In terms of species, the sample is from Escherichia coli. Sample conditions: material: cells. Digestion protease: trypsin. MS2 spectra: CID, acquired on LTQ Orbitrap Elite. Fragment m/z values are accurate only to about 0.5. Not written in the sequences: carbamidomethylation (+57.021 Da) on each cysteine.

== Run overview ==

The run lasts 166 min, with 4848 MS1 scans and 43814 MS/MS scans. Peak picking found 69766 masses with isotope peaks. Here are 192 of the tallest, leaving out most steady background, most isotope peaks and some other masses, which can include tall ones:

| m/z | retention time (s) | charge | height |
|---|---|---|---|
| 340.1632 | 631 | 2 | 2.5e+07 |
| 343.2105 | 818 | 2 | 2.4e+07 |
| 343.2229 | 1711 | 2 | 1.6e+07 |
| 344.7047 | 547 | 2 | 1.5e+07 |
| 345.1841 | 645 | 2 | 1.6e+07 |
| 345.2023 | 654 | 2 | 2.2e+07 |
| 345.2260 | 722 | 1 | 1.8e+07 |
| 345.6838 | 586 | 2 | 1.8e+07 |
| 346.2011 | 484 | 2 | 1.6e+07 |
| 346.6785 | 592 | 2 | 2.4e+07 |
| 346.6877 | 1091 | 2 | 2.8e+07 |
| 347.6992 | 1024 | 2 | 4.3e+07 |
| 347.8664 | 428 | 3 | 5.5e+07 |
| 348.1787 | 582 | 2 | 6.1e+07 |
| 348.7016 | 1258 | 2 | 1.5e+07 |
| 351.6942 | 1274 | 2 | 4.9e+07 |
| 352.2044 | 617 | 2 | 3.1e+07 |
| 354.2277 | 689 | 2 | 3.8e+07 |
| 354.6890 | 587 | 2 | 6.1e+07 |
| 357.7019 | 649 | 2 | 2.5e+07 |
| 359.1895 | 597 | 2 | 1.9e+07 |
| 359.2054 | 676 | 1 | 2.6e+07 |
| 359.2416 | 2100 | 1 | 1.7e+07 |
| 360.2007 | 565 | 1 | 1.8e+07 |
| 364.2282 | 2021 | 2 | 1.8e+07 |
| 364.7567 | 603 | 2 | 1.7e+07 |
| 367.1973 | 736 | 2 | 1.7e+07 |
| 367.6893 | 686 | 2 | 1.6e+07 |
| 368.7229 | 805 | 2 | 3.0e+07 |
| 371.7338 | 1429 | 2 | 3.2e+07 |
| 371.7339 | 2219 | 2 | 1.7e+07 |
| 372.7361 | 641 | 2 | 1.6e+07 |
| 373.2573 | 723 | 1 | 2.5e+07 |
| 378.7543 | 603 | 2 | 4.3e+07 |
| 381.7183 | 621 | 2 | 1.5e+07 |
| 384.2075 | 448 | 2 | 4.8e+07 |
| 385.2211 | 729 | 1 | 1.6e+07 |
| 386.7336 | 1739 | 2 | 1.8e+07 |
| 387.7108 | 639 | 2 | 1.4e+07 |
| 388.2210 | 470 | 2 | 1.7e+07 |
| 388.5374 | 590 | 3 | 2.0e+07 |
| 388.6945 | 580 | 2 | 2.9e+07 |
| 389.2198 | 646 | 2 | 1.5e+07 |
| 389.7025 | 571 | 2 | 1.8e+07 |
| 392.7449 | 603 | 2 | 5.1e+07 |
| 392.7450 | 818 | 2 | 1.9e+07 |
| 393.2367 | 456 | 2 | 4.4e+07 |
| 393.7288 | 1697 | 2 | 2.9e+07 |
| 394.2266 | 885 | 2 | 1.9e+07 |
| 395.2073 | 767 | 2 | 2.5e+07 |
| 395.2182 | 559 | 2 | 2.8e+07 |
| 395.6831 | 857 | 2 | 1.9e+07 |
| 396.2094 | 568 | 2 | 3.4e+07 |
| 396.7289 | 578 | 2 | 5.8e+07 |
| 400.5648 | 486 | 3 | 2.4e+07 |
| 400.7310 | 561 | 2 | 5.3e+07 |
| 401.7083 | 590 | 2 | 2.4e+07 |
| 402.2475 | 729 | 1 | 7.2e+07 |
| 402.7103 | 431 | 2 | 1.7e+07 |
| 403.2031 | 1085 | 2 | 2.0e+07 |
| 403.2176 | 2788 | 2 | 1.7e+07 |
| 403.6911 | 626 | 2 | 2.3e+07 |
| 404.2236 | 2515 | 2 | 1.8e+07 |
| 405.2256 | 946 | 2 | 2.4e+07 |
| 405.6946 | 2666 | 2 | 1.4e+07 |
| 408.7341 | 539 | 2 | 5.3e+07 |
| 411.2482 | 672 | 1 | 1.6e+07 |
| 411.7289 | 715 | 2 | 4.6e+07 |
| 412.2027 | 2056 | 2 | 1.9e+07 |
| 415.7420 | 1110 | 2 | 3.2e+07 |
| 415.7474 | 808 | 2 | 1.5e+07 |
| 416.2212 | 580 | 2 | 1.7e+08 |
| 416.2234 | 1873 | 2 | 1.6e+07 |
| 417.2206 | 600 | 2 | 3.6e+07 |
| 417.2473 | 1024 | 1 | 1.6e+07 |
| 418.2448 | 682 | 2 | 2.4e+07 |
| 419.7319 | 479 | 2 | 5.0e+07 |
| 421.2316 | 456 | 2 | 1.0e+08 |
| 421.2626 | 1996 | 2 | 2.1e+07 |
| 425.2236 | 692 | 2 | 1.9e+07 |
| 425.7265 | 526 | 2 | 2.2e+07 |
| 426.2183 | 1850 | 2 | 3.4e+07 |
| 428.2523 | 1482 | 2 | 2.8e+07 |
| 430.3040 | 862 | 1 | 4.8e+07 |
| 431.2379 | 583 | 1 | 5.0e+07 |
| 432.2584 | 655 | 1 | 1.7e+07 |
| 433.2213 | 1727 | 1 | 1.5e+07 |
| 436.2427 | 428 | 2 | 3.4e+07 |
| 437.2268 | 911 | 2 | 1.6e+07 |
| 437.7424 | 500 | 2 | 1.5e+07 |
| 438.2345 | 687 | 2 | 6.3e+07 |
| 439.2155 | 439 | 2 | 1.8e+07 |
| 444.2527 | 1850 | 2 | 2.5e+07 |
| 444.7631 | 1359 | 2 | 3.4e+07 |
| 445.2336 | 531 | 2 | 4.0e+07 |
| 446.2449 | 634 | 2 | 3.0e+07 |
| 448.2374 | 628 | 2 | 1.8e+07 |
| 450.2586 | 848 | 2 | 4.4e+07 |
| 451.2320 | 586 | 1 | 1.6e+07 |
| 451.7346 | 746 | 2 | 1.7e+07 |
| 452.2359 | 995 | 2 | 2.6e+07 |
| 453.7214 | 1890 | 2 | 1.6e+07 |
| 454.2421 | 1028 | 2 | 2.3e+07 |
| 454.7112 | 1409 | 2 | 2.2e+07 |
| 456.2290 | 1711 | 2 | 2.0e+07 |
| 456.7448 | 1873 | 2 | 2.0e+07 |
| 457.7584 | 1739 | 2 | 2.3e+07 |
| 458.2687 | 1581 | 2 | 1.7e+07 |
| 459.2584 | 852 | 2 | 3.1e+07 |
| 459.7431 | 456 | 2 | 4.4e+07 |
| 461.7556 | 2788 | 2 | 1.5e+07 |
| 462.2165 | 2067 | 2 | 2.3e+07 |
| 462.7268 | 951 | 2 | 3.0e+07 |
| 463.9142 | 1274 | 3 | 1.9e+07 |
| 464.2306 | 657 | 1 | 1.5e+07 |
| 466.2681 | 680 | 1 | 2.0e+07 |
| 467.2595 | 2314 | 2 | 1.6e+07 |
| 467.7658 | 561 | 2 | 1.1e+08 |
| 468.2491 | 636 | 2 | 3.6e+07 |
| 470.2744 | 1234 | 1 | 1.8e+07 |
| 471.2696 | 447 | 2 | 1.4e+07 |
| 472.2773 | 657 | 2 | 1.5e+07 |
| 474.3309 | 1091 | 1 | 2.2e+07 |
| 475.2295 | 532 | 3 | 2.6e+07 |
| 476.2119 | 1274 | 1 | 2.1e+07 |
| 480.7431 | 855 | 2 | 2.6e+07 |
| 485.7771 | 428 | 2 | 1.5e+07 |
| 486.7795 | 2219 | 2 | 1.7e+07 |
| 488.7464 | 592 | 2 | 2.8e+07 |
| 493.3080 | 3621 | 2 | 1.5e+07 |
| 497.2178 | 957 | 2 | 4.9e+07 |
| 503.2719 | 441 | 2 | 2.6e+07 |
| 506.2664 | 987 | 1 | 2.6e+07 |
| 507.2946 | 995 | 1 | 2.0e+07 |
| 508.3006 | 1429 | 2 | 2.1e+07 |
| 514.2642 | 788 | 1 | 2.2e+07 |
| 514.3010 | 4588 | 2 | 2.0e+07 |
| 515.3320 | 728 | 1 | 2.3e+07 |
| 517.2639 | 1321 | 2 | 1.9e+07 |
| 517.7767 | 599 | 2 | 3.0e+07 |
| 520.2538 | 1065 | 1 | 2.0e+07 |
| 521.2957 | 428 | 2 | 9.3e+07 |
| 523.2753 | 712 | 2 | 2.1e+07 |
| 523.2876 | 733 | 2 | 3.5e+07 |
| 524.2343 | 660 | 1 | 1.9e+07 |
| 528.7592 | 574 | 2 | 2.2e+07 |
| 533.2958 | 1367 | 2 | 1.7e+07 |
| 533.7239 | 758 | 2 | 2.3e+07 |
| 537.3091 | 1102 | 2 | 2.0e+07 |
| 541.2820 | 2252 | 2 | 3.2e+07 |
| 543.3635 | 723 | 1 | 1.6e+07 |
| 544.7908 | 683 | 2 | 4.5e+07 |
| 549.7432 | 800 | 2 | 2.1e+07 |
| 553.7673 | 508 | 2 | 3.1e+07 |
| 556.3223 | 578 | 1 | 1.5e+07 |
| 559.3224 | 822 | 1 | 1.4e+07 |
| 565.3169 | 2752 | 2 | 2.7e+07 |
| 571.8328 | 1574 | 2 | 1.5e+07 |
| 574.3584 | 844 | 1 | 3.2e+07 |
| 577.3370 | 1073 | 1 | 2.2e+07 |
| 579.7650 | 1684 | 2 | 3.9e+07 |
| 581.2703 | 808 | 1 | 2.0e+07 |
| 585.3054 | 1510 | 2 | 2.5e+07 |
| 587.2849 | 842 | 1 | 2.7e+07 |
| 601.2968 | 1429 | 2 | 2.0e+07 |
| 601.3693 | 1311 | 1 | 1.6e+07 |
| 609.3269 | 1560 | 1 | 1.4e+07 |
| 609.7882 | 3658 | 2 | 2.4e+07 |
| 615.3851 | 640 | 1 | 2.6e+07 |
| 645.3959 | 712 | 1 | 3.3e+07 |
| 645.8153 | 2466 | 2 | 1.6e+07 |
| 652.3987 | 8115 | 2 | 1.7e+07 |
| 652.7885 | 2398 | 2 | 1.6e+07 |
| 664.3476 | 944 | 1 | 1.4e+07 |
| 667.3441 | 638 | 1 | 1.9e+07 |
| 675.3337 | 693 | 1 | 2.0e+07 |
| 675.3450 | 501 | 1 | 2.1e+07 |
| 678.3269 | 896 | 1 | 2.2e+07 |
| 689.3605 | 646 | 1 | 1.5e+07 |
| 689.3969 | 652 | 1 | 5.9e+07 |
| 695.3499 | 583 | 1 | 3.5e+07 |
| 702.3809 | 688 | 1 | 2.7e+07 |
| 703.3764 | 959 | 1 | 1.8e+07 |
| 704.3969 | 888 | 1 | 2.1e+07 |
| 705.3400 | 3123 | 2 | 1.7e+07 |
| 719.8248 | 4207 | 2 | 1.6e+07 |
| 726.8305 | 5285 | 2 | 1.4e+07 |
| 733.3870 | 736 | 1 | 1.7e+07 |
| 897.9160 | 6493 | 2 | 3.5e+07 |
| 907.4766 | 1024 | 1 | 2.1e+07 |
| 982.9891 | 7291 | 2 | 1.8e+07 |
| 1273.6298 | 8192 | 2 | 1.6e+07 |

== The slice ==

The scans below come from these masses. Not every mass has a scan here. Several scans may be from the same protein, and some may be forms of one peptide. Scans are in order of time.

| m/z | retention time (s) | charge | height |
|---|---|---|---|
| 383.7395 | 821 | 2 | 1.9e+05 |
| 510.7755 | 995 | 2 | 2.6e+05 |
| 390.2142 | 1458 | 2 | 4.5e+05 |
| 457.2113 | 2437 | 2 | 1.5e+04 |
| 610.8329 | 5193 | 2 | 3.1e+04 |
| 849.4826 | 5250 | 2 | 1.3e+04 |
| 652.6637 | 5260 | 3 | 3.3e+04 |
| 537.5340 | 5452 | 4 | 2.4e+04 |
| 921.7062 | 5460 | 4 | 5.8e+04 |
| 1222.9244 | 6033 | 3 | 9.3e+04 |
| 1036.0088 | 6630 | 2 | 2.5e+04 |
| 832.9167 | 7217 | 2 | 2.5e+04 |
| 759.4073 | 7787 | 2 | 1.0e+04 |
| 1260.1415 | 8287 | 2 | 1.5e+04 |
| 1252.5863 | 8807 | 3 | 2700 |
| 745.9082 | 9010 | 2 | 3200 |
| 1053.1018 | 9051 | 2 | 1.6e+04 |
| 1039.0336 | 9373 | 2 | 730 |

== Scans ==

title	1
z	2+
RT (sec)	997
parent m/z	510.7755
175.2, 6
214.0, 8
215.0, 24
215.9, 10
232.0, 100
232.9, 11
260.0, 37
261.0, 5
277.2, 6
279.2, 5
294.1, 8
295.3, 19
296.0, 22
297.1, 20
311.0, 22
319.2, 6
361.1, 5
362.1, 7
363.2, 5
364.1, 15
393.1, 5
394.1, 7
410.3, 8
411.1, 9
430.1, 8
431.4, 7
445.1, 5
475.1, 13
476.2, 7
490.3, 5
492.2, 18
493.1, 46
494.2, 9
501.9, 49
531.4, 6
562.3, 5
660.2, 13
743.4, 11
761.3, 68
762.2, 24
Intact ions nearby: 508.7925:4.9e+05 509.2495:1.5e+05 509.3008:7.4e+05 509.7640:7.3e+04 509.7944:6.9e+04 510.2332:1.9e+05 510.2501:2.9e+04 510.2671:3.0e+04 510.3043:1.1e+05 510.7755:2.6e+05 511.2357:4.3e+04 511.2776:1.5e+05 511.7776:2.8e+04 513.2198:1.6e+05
Peptide call: MKTETPSVK, confident, 99%
Assignments: 430.1 y4; 531.4 y5; 660.2 y6; 761.3 y7; 445.1 y8 2+; 260.0 b2; 361.1 b3; 490.3 b4; 296.0 b5 2+; 232.0 a2; 501.9 p-H2O 2+; 762.2 y7 isotope

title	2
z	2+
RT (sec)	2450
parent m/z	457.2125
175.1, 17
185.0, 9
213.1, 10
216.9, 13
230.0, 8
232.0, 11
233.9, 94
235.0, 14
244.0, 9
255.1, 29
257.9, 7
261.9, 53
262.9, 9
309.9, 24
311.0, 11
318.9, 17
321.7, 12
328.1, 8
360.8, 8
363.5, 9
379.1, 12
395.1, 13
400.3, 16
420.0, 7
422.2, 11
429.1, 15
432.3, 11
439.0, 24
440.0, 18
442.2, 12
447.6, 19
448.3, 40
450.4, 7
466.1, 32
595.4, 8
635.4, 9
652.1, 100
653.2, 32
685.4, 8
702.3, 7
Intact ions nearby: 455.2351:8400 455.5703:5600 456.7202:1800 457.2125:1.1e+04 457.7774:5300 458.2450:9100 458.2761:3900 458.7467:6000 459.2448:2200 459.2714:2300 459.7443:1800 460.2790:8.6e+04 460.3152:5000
Peptide call: NFGEAYGR, confident, 99%
Assignments: 175.1 y1; 232.0 y2; 395.1 y3; 466.1 y4; 652.1 y6; 400.3 y7 2+; 261.9 b2; 318.9 b3; 244.0 b2-H2O; 233.9 a2; 420.0 a4; 448.3 p-H2O 2+; 653.2 y6 isotope

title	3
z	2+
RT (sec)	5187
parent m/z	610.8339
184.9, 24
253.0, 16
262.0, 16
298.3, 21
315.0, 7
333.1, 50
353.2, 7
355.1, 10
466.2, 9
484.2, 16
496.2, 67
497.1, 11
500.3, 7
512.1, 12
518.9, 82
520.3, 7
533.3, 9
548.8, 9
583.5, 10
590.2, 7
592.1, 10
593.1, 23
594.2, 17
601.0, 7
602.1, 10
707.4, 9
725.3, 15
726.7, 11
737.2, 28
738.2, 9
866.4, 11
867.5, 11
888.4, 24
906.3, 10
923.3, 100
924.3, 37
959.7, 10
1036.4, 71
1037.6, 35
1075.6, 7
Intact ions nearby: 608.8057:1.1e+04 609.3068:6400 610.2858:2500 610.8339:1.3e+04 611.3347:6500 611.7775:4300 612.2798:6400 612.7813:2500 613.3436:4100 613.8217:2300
Peptide call: LALGEQLYADK, confident, 99%
Assignments: 262.0 y2; 333.1 y3; 496.2 y4; 737.2 y6; 866.4 y7; 923.3 y8; 1036.4 y9; 518.9 y9 2+; 184.9 b2; 298.3 b3; 355.1 b4; 484.2 b5; 725.3 b7; 888.4 b8; 315.0 y3-H2O; 592.1 y5-NH3; 906.3 y8-NH3; 466.2 b5-H2O; 497.1 y4 isotope; 738.2 y6 isotope; 924.3 y8 isotope; 1037.6 y9 isotope

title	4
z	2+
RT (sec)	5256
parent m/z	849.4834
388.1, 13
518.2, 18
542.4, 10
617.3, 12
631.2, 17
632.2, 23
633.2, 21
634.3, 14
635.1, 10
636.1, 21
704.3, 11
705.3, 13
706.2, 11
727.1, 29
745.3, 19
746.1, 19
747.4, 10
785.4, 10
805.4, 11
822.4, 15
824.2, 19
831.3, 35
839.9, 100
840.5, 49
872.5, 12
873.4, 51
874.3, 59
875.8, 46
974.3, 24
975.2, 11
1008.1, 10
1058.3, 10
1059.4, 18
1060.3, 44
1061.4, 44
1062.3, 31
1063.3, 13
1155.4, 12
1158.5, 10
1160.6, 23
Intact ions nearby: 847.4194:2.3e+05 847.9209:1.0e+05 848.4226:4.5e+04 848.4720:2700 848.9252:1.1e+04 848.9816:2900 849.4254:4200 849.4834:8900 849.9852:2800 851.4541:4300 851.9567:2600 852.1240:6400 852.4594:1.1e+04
Peptide call: unknown

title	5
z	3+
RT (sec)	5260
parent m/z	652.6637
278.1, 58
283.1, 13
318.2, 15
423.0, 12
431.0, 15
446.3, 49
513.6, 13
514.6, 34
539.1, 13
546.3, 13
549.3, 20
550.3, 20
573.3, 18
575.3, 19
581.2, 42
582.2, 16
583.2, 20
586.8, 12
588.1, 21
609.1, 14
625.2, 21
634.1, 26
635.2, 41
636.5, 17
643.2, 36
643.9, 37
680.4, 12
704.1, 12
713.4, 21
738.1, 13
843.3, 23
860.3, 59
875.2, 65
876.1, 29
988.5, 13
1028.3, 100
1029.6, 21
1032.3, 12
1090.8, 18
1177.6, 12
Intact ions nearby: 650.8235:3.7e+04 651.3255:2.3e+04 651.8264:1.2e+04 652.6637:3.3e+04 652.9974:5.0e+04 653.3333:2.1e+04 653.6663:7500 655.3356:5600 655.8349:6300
Peptide call: not identified

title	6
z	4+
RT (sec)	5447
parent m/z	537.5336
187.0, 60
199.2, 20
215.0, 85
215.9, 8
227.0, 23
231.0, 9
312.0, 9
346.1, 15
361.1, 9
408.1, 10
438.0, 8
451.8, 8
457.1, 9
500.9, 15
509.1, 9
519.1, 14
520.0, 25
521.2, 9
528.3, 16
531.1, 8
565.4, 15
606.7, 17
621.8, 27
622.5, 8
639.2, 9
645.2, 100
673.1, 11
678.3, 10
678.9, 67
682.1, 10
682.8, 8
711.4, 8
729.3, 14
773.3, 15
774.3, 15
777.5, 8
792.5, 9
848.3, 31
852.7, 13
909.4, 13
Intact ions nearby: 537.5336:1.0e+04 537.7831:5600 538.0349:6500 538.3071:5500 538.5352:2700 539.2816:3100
Peptide call: LTDDDMTIIEGKRDQLVGK, confident, 99%
Assignments: 621.8 y11 2+; 678.3 y12 2+; 729.3 y13 2+; 909.4 y16 2+; 645.2 y17 3+; 215.0 b2; 792.5 b7; 187.0 a2; 500.9 y9 2+ or b9-H2O 2+; 565.4 y10 2+ or b10-H2O 2+

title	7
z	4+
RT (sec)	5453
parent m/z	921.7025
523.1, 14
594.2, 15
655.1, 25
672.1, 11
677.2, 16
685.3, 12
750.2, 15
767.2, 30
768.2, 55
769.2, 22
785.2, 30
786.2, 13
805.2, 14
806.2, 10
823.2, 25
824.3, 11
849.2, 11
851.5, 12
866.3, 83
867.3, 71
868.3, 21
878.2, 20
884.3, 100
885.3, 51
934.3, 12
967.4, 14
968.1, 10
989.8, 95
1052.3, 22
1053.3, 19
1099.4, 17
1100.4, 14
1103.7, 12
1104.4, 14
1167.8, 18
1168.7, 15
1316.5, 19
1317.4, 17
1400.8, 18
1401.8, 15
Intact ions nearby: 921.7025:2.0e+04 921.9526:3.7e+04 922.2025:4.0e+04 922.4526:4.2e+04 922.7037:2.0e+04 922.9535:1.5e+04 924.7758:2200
Peptide call: QATGADQLVPAPEAGATQPAEFHCHPSNTINALNR, fairly confident, 90%
Assignments: 1099.4 y10; 989.8 y17 2+; 1104.4 y19 2+; 1167.8 y21 2+; 1316.5 y24 2+; 878.2 y24 3+; 1400.8 y26 2+; 934.3 y26 3+; 967.4 y27 3+; 672.1 b7; 785.2 b8; 884.3 b9; 1052.3 b11; 655.1 b7-NH3; 768.2 b8-NH3; 866.3 b9-H2O; 767.2 b8-H2O or y13 2+; 769.2 b8-NH3 isotope; 786.2 b8 isotope; 885.3 b9 isotope; 1100.4 y10 isotope

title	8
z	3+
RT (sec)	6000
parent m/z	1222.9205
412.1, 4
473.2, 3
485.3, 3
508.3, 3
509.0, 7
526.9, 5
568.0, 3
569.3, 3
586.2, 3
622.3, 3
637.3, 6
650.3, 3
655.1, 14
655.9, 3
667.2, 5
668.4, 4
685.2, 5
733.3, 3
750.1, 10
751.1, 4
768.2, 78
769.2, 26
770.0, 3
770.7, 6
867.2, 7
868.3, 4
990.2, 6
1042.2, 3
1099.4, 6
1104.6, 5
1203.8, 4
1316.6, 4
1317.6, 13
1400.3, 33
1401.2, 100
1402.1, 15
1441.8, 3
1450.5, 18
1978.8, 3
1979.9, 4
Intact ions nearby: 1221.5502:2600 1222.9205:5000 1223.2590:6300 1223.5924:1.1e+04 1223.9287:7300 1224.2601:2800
Compared with scan 7, this peptide measures about 17.04 Da lighter. Recurring here: that scan's y10, y24 2+ and y26 2+. Moved by the same mass: that scan's b7 to 655.1, b8 to 768.2, b9 to 867.2.
Peptide call: [Gln->pyro-Glu]-QATGADQLVPAPEAGATQPAEFHCHPSNTINALNR, fairly confident, 90%
Assignments: 473.2 y4; 1099.4 y10; 1316.6 y24 2+; 1400.3 y26 2+; 1450.5 y27 2+; 412.1 b5; 655.1 b7; 768.2 b8; 867.2 b9; 509.0 b6-H2O; 637.3 b7-H2O; 750.1 b8-H2O; 655.9 b7 isotope; 769.2 b8 isotope; 868.3 b9 isotope

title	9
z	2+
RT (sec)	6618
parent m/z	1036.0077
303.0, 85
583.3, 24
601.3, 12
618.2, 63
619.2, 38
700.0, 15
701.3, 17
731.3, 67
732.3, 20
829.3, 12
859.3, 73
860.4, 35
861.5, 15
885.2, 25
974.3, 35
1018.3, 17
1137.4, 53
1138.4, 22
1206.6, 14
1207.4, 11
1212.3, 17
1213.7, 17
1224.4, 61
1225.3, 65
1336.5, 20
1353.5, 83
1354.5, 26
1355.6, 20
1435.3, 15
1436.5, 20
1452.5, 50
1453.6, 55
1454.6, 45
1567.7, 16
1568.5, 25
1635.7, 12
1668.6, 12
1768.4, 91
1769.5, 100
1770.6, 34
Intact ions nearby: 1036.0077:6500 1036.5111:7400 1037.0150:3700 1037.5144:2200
Peptide call: GMLTTDVESYDKLSLDQR, confident, 99%
Assignments: 303.0 y2; 618.2 y5; 731.3 y6; 859.3 y7; 974.3 y8; 1137.4 y9; 1224.4 y10; 1353.5 y11; 1452.5 y12; 1567.7 y13; 1668.6 y14; 1212.3 b11; 1453.6 b13; 1336.5 y11-NH3; 829.3 b8-H2O; 1436.5 b13-NH3; 1635.7 b15-H2O; 885.2 y15 2+ or b16 2+; 732.3 y6 isotope; 860.4 y7 isotope; 1138.4 y9 isotope; 1354.5 y11 isotope; 1454.6 b13 isotope

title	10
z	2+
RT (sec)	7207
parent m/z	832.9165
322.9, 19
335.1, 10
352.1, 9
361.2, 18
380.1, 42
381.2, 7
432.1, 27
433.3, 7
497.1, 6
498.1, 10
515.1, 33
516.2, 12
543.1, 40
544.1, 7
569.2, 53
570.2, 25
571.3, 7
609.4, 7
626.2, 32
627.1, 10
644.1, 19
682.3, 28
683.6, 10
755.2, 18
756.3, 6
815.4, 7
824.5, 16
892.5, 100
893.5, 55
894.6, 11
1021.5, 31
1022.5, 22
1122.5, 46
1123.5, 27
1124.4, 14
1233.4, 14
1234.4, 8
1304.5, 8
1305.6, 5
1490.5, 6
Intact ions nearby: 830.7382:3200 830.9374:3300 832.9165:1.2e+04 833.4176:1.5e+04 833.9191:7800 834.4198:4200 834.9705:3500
Peptide call: [Gln->pyro-Glu]-QPNGYTEPLLHAWR, confident, 99%
Assignments: 361.2 y2; 432.1 y3; 569.2 y4; 682.3 y5; 892.5 y7; 1021.5 y8; 1122.5 y9; 322.9 b3; 380.1 b4; 543.1 b5; 644.1 b6; 1233.4 b11; 1304.5 b12; 1490.5 b13; 626.2 b6-H2O; 755.2 b7-H2O; 352.1 a4; 515.1 a5; 381.2 b4 isotope; 544.1 b5 isotope; 570.2 y4 isotope; 893.5 y7 isotope; 1022.5 y8 isotope; 1123.5 y9 isotope; 1234.4 b11 isotope; 1305.6 b12 isotope

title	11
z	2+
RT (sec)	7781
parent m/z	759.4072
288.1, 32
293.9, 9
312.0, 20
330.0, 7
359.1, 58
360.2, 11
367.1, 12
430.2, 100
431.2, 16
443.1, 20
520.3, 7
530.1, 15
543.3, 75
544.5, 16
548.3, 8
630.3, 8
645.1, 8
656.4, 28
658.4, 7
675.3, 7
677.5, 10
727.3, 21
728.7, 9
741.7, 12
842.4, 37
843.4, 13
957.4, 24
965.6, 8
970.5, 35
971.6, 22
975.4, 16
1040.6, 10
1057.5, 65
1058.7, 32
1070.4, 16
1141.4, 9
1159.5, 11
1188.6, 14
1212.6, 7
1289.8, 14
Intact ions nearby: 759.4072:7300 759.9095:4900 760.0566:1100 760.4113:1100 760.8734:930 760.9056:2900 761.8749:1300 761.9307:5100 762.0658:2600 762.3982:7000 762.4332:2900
Peptide call: EVTMSQDALLAALR, confident, 99%
Assignments: 288.1 y2; 359.1 y3; 430.2 y4; 543.3 y5; 656.4 y6; 727.3 y7; 842.4 y8; 970.5 y9; 1057.5 y10; 1188.6 y11; 1289.8 y12; 645.1 y12 2+; 330.0 b3; 548.3 b5; 975.4 b9; 1159.5 b11; 312.0 b3-H2O; 443.1 b4-H2O; 530.1 b5-H2O; 957.4 b9-H2O; 1070.4 b10-H2O; 1212.6 b12-H2O; 360.2 y3 isotope; 431.2 y4 isotope; 544.5 y5 isotope; 843.4 y8 isotope; 971.6 y9 isotope; 1058.7 y10 isotope

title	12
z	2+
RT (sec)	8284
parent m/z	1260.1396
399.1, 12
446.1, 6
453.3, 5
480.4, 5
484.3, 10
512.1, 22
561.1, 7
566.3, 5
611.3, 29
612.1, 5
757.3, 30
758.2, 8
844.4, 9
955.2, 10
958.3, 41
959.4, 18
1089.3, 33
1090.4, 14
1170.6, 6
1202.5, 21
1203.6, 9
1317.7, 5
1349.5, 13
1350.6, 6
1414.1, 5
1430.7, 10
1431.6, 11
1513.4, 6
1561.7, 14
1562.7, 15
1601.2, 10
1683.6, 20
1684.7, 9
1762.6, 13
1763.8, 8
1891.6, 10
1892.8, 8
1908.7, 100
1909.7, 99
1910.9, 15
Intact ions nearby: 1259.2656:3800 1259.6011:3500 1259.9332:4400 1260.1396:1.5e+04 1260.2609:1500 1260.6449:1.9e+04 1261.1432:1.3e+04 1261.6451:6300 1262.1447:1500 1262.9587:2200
Peptide call: ALVDIVPQGNYFLMGGSPVDNNAK, confident, 99%
Assignments: 446.1 y4; 561.1 y5; 757.3 y7; 844.4 y8; 958.3 y10; 1089.3 y11; 1202.5 y12; 1349.5 y13; 1683.6 y16; 1908.7 y18; 955.2 y18 2+; 399.1 b4; 512.1 b5; 611.3 b6; 1170.6 b11; 1317.7 b12; 1430.7 b13; 1561.7 b14; 612.1 b6 isotope; 758.2 y7 isotope; 959.4 y10 isotope; 1090.4 y11 isotope; 1203.6 y12 isotope; 1350.6 y13 isotope; 1431.6 b13 isotope; 1562.7 b14 isotope; 1684.7 y16 isotope; 1909.7 y18 isotope

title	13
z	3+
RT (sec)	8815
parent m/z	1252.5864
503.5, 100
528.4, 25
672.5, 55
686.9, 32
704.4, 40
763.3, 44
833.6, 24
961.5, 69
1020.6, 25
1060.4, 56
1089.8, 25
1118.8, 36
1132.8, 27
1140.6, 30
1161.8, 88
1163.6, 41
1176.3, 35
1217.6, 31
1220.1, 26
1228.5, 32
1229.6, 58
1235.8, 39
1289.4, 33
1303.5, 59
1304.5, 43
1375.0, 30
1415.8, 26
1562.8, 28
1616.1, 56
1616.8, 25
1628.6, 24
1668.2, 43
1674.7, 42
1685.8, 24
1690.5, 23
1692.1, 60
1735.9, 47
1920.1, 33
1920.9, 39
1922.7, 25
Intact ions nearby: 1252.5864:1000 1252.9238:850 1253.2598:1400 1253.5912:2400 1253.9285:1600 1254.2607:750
Peptide call: GVMVLDDEDRENEGDMIFPAETMTVEQMALTIR, fairly confident, 90%
Assignments: 704.4 y6; 961.5 y8; 1060.4 y9; 1161.8 y10; 1628.6 y28 2+; 1674.7 b15

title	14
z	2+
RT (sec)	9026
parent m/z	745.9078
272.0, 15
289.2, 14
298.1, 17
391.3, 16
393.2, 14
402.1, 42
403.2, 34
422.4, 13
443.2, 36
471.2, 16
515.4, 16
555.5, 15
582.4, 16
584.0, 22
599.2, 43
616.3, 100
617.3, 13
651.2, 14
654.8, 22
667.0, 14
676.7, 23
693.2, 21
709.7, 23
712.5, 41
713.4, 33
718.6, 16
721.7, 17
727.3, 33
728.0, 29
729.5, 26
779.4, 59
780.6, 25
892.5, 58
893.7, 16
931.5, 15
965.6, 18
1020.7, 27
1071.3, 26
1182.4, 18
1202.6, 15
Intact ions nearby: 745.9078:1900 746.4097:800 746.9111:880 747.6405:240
Peptide call: [Gln->pyro-Glu]-QPVYQLYTLLNR, confident, 99%
Assignments: 289.2 y2; 402.1 y3; 515.4 y4; 616.3 y5; 779.4 y6; 892.5 y7; 1020.7 y8; 471.2 b4; 599.2 b5; 712.5 b6; 1202.6 b10; 272.0 y2-NH3; 582.4 b5-NH3; 443.2 a4; 617.3 y5 isotope; 780.6 y6 isotope

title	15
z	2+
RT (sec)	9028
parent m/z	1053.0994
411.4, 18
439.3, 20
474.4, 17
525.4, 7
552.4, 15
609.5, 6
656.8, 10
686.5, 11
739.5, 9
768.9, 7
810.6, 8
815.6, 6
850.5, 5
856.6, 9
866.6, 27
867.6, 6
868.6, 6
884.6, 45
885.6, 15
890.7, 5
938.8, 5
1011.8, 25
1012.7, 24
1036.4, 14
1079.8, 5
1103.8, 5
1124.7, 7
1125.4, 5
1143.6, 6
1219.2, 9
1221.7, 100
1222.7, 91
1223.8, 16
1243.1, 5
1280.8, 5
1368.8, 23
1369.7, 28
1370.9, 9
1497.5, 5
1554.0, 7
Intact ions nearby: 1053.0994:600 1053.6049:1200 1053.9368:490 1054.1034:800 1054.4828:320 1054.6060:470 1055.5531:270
Peptide call: [Gln->pyro-Glu]-QVDILGKFPLPVEVIPMAR, confident, 99%
Assignments: 474.4 y4; 686.5 y6; 815.6 y7; 1011.8 y9; 1124.7 y10; 1221.7 y11; 1368.8 y12; 1554.0 y14; 890.7 y16 2+; 439.3 b4; 552.4 b5; 609.5 b6; 884.6 b8; 866.6 b8-H2O; 856.6 a8; 885.6 b8 isotope; 1222.7 y11 isotope

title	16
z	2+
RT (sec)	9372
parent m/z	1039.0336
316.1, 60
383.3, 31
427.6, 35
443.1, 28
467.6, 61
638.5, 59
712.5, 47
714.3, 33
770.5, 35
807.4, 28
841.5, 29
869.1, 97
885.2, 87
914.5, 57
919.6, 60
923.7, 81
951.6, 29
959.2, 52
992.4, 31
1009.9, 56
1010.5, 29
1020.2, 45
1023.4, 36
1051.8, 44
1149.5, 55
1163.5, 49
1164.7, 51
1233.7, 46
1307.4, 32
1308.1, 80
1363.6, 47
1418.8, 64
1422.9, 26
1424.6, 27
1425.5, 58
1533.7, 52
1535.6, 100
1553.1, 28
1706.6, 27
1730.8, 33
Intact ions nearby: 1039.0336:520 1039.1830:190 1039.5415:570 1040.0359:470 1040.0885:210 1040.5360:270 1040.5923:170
Peptide call: [Formyl]-NTQAVLDGSLDQFIEASLK, doubtful, 35%; or none of these, leaning, 65%
Assignments: 807.4 y7; 1163.5 y10; 1307.4 y12; 1422.9 y13; 1535.6 y14; 443.1 b4; 770.5 b7; 914.5 b9; 1730.8 b16; 1010.5 b10-NH3

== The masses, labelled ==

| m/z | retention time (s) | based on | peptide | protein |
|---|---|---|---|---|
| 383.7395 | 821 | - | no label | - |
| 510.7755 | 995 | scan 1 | MKTETPSVK | rluC |
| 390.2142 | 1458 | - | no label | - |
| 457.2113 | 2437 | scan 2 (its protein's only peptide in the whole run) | NFGEAYGR | nrdI (rests on one peptide) |
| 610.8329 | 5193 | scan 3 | LALGEQLYADK | mltG |
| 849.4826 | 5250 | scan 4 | no label | - |
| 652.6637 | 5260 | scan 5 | no label | - |
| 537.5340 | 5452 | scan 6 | LTDDDMTIIEGKRDQLVGK | yjbJ |
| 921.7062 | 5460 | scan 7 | QATGADQLVPAPEAGATQPAEFHCHPSNTINALNR | pitA |
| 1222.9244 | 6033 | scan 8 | [Gln->pyro-Glu]-QATGADQLVPAPEAGATQPAEFHCHPSNTINALNR | pitA |
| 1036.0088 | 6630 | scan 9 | GMLTTDVESYDKLSLDQR | pitA |
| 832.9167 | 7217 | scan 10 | [Gln->pyro-Glu]-QPNGYTEPLLHAWR | glcB |
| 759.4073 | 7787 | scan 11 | EVTMSQDALLAALR | holB |
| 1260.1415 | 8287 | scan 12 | ALVDIVPQGNYFLMGGSPVDNNAK | xylF |
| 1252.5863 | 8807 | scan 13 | GVMVLDDEDRENEGDMIFPAETMTVEQMALTIR | ribB |
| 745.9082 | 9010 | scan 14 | [Gln->pyro-Glu]-QPVYQLYTLLNR | yniA |
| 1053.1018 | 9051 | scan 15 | [Gln->pyro-Glu]-QVDILGKFPLPVEVIPMAR | rpiA |
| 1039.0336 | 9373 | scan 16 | [Formyl]-NTQAVLDGSLDQFIEASLK (only a guess) | prfB, if the peptide is right |

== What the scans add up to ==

- Scans 7, 8 and 9: 2 peptides of Low-affinity inorganic phosphate transporter PitA (pitA, P0AFJ9). These scans cover residues 283-317 and 320-337 of its 499 residues.